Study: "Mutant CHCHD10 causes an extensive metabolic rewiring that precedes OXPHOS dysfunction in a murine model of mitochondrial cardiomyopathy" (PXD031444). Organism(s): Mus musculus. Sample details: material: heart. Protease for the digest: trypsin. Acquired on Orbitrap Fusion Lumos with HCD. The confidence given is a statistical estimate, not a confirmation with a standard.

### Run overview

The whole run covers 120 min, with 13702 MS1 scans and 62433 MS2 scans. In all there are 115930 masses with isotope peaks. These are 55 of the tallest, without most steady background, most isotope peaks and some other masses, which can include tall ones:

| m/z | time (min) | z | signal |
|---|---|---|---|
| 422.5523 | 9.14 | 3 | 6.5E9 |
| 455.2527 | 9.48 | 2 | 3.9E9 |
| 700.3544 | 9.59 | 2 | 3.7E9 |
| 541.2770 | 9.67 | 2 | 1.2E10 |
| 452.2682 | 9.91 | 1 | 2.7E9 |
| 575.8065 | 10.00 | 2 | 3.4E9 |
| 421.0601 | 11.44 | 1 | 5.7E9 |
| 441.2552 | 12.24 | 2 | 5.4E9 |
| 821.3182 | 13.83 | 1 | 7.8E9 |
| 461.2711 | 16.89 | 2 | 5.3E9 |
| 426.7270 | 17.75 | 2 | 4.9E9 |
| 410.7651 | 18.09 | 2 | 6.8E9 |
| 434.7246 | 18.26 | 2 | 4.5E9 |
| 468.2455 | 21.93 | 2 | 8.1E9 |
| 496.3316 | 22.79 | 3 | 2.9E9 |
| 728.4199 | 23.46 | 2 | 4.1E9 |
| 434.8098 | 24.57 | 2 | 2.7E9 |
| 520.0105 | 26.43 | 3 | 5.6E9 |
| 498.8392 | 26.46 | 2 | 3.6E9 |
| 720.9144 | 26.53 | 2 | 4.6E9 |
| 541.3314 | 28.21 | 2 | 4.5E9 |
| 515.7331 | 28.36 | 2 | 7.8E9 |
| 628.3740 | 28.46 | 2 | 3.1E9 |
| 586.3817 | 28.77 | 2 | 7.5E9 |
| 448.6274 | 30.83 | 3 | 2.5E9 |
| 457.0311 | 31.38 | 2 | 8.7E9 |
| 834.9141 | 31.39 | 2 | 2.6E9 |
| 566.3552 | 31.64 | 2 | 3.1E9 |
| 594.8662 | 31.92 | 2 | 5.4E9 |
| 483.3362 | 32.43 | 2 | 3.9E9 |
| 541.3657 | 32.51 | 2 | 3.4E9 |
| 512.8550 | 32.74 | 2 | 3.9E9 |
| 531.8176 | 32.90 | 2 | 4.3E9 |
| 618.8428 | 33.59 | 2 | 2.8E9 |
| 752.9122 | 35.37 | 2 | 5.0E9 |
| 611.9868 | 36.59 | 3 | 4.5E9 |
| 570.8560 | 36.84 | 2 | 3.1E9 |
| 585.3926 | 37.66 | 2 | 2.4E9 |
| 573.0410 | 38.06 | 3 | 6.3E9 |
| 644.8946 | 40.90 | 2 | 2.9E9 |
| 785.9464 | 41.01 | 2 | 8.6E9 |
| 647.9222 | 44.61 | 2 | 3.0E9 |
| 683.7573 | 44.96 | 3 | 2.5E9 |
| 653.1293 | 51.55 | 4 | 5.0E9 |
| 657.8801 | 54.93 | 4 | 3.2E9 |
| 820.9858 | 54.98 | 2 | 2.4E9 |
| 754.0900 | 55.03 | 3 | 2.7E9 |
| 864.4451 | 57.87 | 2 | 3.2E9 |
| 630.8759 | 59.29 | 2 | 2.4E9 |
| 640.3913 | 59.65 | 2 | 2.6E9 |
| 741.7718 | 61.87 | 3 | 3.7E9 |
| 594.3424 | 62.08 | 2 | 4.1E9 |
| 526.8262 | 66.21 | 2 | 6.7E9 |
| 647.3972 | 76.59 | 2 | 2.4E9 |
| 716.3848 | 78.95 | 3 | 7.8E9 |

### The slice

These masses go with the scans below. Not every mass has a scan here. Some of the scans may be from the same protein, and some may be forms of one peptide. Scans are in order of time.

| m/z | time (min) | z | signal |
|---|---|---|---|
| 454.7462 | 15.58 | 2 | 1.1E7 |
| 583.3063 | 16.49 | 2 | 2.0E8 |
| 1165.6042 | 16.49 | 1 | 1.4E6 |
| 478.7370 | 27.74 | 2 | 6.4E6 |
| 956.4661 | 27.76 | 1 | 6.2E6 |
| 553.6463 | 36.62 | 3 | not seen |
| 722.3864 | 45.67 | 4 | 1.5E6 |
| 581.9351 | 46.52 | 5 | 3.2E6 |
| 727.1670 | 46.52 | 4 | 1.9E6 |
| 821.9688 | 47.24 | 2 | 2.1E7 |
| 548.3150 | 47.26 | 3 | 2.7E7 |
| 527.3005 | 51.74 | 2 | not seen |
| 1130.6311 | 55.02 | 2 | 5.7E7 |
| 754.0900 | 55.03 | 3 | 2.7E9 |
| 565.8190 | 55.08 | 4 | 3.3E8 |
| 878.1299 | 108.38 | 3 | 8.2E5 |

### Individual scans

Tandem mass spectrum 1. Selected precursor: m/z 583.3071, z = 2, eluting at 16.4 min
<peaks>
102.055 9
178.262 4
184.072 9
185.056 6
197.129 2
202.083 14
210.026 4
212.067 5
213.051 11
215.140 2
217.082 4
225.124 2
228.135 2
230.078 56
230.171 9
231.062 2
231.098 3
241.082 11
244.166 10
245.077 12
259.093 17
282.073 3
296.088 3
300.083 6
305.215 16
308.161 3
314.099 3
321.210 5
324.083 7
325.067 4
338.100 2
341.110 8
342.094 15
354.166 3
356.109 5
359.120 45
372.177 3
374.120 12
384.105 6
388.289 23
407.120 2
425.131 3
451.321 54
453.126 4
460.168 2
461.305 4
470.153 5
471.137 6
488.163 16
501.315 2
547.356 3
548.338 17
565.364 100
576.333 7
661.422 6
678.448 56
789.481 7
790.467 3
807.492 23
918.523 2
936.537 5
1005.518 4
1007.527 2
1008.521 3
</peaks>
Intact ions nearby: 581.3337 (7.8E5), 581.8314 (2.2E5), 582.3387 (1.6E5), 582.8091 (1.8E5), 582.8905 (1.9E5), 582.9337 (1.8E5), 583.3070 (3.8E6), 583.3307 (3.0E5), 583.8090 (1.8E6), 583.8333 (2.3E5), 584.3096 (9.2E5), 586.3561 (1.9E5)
Shortlist:
  NDEELNK[TMTpro] - 0.99
Assigned peaks: 451.321 [y1+], 565.364 [y2+], 678.448 [y3+], 807.492 [y4+], 936.537 [y5+], 230.078 [b2+], 359.120 [b3+], 488.163 [b4+], 547.356 [y2-H2O+], 548.338 [y2-NH3+], 661.422 [y3-NH3+], 789.481 [y4-H2O+], 790.467 [y4-NH3+], 918.523 [y5-H2O+], 212.067 [b2-H2O+], 213.051 [b2-NH3+], 341.110 [b3-H2O+], 342.094 [b3-NH3+], 470.153 [b4-H2O+], 471.137 [b4-NH3+], 202.083 [a2+], 460.168 [a4+], 217.082 [DE-CO internal], 228.135 [LN internal], 231.098 [EE-CO internal], 241.082 [EE-H2O internal], 245.077 [DE internal], 259.093 [EE internal], 354.166 [EEL-H2O internal], 356.109 [DEE-H2O internal], 372.177 [EEL internal], 374.120 [DEE internal], 102.055 [E immonium], 305.215 [whole tag]

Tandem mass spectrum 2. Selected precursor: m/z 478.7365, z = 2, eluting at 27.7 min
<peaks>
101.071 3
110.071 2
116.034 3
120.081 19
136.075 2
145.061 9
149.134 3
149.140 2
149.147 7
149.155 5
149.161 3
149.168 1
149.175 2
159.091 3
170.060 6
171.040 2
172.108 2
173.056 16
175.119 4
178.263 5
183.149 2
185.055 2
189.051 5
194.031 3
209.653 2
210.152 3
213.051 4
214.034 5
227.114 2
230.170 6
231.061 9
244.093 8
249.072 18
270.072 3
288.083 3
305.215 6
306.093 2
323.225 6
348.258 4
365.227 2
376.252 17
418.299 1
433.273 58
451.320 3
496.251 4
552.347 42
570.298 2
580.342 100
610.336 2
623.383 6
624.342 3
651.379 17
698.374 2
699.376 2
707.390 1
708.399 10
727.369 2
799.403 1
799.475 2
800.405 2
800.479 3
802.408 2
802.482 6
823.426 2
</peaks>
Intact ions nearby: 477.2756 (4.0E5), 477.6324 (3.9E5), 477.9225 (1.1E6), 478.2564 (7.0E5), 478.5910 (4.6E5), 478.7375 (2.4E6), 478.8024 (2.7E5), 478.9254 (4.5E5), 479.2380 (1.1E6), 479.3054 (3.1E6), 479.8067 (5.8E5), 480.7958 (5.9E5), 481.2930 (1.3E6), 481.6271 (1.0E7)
Shortlist:
  [TMTpro]-AGFAGDD - 0.98
Assigned peaks: 249.072 [y2+], 306.093 [y3+], 376.252 [b1+], 433.273 [b2+], 580.342 [b3+], 651.379 [b4+], 708.399 [b5+], 823.426 [b6+], 116.034 [y1-H2O+], 231.061 [y2-H2O+], 288.083 [y3-H2O+], 348.258 [a1+], 552.347 [a3+], 623.383 [a4+], 145.061 [GD-CO internal], 173.056 [GD internal], 244.093 [AGD internal], 120.081 [F immonium], 305.215 [whole tag]

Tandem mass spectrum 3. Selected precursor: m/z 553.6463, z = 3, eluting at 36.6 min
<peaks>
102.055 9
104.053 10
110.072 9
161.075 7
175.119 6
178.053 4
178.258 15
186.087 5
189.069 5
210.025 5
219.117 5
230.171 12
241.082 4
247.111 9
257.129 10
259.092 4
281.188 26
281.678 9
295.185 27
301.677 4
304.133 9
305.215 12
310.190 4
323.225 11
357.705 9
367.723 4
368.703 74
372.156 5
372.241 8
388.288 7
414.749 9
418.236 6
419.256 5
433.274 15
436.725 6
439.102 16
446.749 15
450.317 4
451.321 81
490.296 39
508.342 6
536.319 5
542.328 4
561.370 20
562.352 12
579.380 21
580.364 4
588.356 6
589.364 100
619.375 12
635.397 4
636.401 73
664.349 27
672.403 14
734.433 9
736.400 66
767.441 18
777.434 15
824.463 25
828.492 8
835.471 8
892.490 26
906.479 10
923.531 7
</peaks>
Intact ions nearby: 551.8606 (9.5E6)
Shortlist:
  [TMTpro]-QGVM[Oxidation]VGMGQK[TMTpro] - 0.99
Assigned peaks: 451.321 [y1+], 579.380 [y2+], 636.401 [y3+], 767.441 [y4+], 824.463 [y5+], 923.531 [y6+], 433.274 [b1+], 490.296 [b2+], 589.364 [b3+], 736.400 [b4+], 835.471 [b5+], 892.490 [b6+], 562.352 [y2-NH3+], 281.678 [y2-NH3++], 619.375 [y3-NH3+], 310.190 [y3-NH3++], 672.403 [b4-CH4SO+], 828.492 [b6-CH4SO+], 561.370 [a3+], 161.075 [GM-CO internal], 186.087 [GQ internal], 189.069 [GM internal], 219.117 [VM[Oxidation]-CO internal], 247.111 [VM[Oxidation] internal], 304.133 [GVM[Oxidation] internal], 104.053 [M immonium], 305.215 [whole tag]

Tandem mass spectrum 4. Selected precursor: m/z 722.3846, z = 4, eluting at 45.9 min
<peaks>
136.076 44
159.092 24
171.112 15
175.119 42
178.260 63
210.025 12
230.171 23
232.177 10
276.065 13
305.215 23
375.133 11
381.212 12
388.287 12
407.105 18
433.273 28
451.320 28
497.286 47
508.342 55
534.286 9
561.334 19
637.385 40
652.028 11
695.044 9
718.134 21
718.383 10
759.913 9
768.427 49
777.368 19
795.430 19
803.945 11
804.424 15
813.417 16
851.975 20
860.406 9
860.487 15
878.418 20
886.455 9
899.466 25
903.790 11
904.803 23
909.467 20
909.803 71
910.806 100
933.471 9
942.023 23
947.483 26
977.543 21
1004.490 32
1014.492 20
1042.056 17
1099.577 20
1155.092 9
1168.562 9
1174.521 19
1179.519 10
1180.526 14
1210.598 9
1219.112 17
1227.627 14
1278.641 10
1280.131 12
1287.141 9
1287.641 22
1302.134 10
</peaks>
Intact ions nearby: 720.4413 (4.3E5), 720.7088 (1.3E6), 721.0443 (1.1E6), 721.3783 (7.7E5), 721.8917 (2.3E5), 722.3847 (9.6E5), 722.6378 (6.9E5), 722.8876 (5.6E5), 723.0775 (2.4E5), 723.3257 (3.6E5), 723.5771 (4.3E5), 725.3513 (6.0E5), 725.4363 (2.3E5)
Shortlist:
  [TMTpro]-QQQDEAYLASLRADQEK[TMTpro]ER - 0.99
Assigned peaks: 175.119 [y1+], 497.286 [y5++], 768.427 [y10++], 803.945 [y11++], 860.487 [y12++], 942.023 [y13++], 977.543 [y14++], 652.028 [y14+++], 1042.056 [y15++], 695.044 [y15+++], 1099.577 [y16++], 1227.627 [y18++], 433.273 [b1+], 561.334 [b2+], 804.424 [b4+], 933.471 [b5+], 1004.490 [b6+], 947.483 [b14++], 904.803 [b18+++], 759.913 [y10-NH3++], 795.430 [y11-NH3++], 851.975 [y12-NH3++], 1155.092 [y17-NH3++], 1219.112 [y18-NH3++], 718.134 [p-NH3++++], 136.076 [Y immonium], 305.215 [whole tag], 718.383 [p-NH3++++ M+1]

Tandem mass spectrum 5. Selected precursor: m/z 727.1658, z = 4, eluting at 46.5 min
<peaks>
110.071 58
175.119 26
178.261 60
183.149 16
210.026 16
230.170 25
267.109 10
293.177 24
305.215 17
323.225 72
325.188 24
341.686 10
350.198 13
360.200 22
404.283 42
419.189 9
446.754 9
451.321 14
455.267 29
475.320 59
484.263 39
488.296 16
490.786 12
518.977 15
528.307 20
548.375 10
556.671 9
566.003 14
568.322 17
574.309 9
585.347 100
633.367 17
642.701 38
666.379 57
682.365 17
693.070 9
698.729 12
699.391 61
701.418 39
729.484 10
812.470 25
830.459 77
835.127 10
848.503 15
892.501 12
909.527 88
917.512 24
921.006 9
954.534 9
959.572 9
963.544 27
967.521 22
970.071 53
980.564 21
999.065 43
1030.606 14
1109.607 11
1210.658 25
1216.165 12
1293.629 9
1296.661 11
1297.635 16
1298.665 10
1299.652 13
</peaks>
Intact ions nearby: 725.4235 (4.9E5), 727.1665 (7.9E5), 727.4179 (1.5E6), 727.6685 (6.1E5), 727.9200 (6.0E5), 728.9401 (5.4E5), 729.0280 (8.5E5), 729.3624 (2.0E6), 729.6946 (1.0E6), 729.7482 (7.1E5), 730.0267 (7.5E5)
Shortlist:
  [TMTpro]-VAPEEHPTLLTEAPLNPK[TMTpro]ANR - 0.90
Assigned peaks: 175.119 [y1+], 360.200 [y3+], 970.071 [y15++], 1216.165 [y19++], 404.283 [b1+], 475.320 [b2+], 701.418 [b4+], 830.459 [b5+], 967.521 [b6+], 484.263 [b6++], 574.309 [b8-H2O++], 325.188 [PLN internal], 110.071 [H immonium], 305.215 [whole tag]

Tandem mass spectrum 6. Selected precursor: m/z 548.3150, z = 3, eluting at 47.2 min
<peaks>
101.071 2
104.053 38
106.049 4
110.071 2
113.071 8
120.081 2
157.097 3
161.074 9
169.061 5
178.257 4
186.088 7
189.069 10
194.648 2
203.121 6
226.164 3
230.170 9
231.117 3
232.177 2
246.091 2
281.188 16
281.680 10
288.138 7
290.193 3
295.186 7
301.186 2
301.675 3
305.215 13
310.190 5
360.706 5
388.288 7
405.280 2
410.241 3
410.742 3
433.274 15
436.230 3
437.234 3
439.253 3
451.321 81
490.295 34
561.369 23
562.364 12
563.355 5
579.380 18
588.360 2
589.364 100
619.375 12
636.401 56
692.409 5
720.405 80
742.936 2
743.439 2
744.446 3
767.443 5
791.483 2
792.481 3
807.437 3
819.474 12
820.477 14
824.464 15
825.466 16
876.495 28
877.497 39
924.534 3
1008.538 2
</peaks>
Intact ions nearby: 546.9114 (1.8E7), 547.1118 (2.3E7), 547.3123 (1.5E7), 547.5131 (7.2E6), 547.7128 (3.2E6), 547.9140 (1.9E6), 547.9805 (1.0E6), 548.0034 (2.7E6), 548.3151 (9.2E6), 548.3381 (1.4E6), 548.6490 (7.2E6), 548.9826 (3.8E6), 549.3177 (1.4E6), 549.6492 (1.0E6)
Compared with scan 3, the neutral mass is about 15.99 Da lighter. Shared peaks include scan 3's b1+, b2+, b3+, y1+, y2+, y3+, y4+ and y5+. Shifted by that mass: scan 3's b4+ to 720.405, b5+ to 819.474, b6+ to 876.495.
Shortlist:
  [TMTpro]-QGVMVGMGQK[TMTpro] - 0.99
Assigned peaks: 451.321 [y1+], 226.164 [y1++], 579.380 [y2+], 290.193 [y2++], 636.401 [y3+], 767.443 [y4+], 824.464 [y5+], 433.274 [b1+], 490.295 [b2+], 589.364 [b3+], 720.405 [b4+], 819.474 [b5+], 876.495 [b6+], 281.680 [y2-NH3++], 619.375 [y3-NH3+], 310.190 [y3-NH3++], 807.437 [y5-NH3+], 405.280 [a1+], 561.369 [a3+], 692.409 [a4+], 791.483 [a5+], 157.097 [GV internal], 161.074 [GM-CO internal], 186.088 [GQ internal], 189.069 [GM internal], 203.121 [VM-CO internal], 231.117 [VM internal], 246.091 [GMG internal], 288.138 [GVM internal], 101.071 [Q immonium], 104.053 [M immonium], 305.215 [whole tag], 825.466 [y5+ M+1]

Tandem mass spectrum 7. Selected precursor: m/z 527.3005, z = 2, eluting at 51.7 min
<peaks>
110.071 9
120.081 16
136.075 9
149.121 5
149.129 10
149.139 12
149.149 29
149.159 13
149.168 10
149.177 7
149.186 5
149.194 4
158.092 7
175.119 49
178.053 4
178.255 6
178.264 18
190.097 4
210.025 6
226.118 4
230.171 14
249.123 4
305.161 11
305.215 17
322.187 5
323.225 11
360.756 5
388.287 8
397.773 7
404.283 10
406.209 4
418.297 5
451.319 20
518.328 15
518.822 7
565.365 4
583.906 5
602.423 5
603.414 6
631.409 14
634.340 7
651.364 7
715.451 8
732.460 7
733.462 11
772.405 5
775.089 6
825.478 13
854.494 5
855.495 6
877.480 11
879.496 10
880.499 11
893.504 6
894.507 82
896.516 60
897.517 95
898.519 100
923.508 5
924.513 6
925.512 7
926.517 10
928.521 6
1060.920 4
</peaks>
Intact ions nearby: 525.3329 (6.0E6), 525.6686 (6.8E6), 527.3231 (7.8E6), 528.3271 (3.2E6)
Shortlist: unknown

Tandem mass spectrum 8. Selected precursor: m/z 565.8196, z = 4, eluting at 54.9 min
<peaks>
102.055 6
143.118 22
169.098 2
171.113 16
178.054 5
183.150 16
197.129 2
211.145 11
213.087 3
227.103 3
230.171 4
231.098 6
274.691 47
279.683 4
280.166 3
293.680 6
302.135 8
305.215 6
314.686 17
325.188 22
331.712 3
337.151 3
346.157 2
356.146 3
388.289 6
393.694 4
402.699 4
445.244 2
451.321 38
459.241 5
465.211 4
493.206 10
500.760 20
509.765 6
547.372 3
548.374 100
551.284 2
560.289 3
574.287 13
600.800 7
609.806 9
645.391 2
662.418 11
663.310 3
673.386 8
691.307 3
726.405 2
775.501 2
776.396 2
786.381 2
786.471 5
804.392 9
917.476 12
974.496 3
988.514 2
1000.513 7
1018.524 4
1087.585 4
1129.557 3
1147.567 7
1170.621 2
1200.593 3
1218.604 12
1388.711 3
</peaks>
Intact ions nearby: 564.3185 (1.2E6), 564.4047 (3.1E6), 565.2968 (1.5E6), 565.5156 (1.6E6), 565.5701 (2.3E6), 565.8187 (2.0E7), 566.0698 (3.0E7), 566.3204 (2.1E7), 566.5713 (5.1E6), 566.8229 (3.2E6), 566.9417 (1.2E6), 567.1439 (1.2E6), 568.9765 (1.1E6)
Shortlist:
  VAPEEHPTLLTEAPLNPK[TMTpro] - 0.99
Assigned peaks: 451.321 [y1+], 548.374 [y2+], 274.691 [y2++], 662.418 [y3+], 331.712 [y3++], 775.501 [y4+], 171.113 [b2+], 663.310 [b6+], 974.496 [b9+], 1087.585 [b10+], 1388.711 [b13+], 645.391 [y3-NH3+], 1170.621 [b11-H2O+], 143.118 [a2+], 169.098 [AP internal], 183.150 [PL-CO internal], 211.145 [PL internal], 213.087 [TE-H2O internal], 227.103 [PE internal], 231.098 [TE internal], 302.135 [TEA internal], 325.188 [PLN internal], 356.146 [PEE internal], 465.211 [EHPT internal], 493.206 [PEEH internal], 691.307 [PEEHPT internal], 102.055 [E immonium], 305.215 [whole tag]

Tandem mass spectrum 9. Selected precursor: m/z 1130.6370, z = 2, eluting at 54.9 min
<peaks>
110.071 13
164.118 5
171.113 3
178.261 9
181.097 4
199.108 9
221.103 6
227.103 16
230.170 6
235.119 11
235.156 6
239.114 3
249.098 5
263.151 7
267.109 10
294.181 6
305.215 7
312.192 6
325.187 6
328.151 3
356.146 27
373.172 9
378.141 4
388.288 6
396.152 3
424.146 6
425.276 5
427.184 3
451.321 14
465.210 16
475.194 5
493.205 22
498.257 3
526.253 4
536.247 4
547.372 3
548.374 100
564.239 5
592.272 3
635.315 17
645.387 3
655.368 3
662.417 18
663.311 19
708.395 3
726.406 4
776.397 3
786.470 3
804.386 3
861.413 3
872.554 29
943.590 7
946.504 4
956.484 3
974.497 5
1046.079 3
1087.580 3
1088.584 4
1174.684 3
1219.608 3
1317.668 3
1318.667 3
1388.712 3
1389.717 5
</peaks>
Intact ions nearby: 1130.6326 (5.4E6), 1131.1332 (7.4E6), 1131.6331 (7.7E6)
The same neutral mass as scan 8, in a different charge state and at about the same time. The peaks in common include scan 8's b2+, b6+, b9+, b10+, b13+, y1+, y2+ and y3+.
Shortlist:
  VAPEEHPTLLTEAPLNPK[TMTpro] - 0.99
Assigned peaks: 451.321 [y1+], 548.374 [y2+], 662.417 [y3+], 872.554 [y5+], 943.590 [y6+], 171.113 [b2+], 526.253 [b5+], 663.311 [b6+], 861.413 [b8+], 974.497 [b9+], 1087.580 [b10+], 1317.668 [b12+], 1388.712 [b13+], 645.387 [y3-NH3+], 956.484 [b9-H2O+], 498.257 [a5+], 635.315 [a6+], 946.504 [a9+], 181.097 [PT-H2O internal], 199.108 [PT internal], 227.103 [PE internal], 235.119 [HP internal], 239.114 [EH-CO internal], 249.098 [EH-H2O internal], 267.109 [EH internal], 294.181 [PTL-H2O internal], 312.192 [PTL internal], 325.187 [PLN internal], 356.146 [PEE internal], 378.141 [EEH-H2O internal], 396.152 [EEH internal], 425.276 [PTLL internal], 427.184 [APEE internal], 465.210 [EHPT internal], 493.205 [PEEH internal], 655.368 [PTLLTE internal], 110.071 [H immonium], 305.215 [whole tag], 1088.584 [b10+ M+1], 1318.667 [b12+ M+1], 1389.717 [b13+ M+1]

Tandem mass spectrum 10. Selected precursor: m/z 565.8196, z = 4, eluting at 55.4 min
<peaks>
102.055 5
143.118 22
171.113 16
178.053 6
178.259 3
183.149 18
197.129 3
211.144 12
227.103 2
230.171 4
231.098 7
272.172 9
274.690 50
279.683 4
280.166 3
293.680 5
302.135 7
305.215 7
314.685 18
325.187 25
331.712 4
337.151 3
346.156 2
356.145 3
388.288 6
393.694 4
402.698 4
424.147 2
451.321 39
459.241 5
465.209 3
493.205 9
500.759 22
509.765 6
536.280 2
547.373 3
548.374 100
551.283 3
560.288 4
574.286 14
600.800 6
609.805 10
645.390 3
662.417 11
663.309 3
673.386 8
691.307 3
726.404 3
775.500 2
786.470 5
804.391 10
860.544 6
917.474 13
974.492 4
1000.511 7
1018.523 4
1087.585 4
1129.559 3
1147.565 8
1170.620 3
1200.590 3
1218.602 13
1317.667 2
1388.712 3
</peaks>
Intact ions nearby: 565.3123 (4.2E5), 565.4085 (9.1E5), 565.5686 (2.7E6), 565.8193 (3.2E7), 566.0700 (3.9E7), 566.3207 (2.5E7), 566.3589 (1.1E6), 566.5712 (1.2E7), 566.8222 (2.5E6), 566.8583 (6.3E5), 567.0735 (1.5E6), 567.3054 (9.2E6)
Same precursor as scan 8. The peaks in common include that scan's b10+, b13+, y1+, y2+, y2++, y3+, y3++ and y4+.
Shortlist:
  VAPEEHPTLLTEAPLNPK[TMTpro] - 0.99
Assigned peaks: 451.321 [y1+], 548.374 [y2+], 274.690 [y2++], 662.417 [y3+], 331.712 [y3++], 775.500 [y4+], 171.113 [b2+], 663.309 [b6+], 974.492 [b9+], 1087.585 [b10+], 1317.667 [b12+], 1388.712 [b13+], 645.390 [y3-NH3+], 1170.620 [b11-H2O+], 143.118 [a2+], 183.149 [PL-CO internal], 211.144 [PL internal], 227.103 [PE internal], 231.098 [TE internal], 302.135 [TEA internal], 325.187 [PLN internal], 356.145 [PEE internal], 465.209 [EHPT internal], 493.205 [PEEH internal], 691.307 [PEEHPT internal], 102.055 [E immonium], 305.215 [whole tag]

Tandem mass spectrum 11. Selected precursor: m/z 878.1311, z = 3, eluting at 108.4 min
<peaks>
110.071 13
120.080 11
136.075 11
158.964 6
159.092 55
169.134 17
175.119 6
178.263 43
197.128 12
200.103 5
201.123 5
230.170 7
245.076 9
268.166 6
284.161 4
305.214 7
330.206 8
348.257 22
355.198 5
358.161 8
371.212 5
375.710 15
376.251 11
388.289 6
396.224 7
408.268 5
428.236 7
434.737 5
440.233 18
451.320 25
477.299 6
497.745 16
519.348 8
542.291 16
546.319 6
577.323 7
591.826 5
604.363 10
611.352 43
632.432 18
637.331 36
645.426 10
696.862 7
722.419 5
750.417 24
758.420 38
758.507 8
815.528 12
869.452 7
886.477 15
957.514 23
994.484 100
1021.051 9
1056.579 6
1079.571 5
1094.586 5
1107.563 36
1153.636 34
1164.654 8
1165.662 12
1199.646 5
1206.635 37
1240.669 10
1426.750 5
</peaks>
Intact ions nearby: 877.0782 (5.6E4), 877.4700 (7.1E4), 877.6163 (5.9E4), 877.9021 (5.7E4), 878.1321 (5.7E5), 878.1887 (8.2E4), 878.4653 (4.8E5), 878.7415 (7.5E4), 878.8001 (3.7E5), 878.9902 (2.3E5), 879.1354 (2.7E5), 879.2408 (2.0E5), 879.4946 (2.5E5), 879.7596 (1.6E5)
Shortlist:
  [TMTpro]-ATC[Carbamidomethyl]LEDLVWSPVAQFC[Carbamidomethyl]K[TMTpro] - 0.99
Assigned peaks: 451.320 [y1+], 611.352 [y2+], 758.420 [y3+], 886.477 [y4+], 957.514 [y5+], 1056.579 [y6+], 1153.636 [y7+], 577.323 [y7++], 1240.669 [y8+], 1426.750 [y9+], 376.251 [b1+], 477.299 [b2+], 637.331 [b3+], 750.417 [b4+], 994.484 [b6+], 1107.563 [b7+], 1206.635 [b8+], 869.452 [y4-NH3+], 348.257 [a1+], 722.419 [a4+], 1079.571 [a7+], 169.134 [PV-CO internal], 197.128 [PV internal], 200.103 [AQ internal], 245.076 [ED internal], 268.166 [PVA internal], 284.161 [SPV internal], 355.198 [SPVA internal], 358.161 [LED internal], 396.224 [PVAQ internal], 120.080 [F immonium], 159.092 [W immonium], 305.214 [whole tag]

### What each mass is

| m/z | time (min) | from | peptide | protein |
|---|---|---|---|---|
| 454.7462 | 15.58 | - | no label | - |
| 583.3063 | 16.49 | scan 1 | NDEELNK[TMTpro] | H2ax (or a close relative) |
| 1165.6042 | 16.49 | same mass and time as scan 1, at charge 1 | NDEELNK[TMTpro] | H2ax (or a close relative) |
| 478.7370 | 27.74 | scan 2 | [TMTpro]-AGFAGDD | Acta2 (or a close relative) |
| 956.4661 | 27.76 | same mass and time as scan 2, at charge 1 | [TMTpro]-AGFAGDD | Acta2 (or a close relative) |
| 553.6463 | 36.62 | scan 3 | [TMTpro]-QGVM[Oxidation]VGMGQK[TMTpro] | Acta2 (or a close relative) |
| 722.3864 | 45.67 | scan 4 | [TMTpro]-QQQDEAYLASLRADQEK[TMTpro]ER | Faf2 |
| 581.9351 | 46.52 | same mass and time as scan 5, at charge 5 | [TMTpro]-VAPEEHPTLLTEAPLNPK[TMTpro]ANR | Acta2 (or a close relative) |
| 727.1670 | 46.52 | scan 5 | [TMTpro]-VAPEEHPTLLTEAPLNPK[TMTpro]ANR | Acta2 (or a close relative) |
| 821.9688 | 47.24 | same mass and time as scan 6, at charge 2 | [TMTpro]-QGVMVGMGQK[TMTpro] | Acta2 (or a close relative) |
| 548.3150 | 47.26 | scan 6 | [TMTpro]-QGVMVGMGQK[TMTpro] | Acta2 (or a close relative) |
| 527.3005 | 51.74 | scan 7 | no label | - |
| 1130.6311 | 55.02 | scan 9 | VAPEEHPTLLTEAPLNPK[TMTpro] | Acta2 (or a close relative) |
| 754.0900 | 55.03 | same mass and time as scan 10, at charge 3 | VAPEEHPTLLTEAPLNPK[TMTpro] | Acta2 (or a close relative) |
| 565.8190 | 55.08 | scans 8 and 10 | VAPEEHPTLLTEAPLNPK[TMTpro] | Acta2 (or a close relative) |
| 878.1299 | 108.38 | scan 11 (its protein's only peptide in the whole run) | [TMTpro]-ATC[Carbamidomethyl]LEDLVWSPVAQFC[Carbamidomethyl]K[TMTpro] | Cd55 (rests on one peptide) |

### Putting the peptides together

- Scans 2, 3, 5, 6, 8, 9 and 10: 4 peptides of Actin, aortic smooth muscle (Acta2, P62737). These scans cover residues 21-27, 43-52 and 98-118 of its 377 residues. Each could also come from a close relative.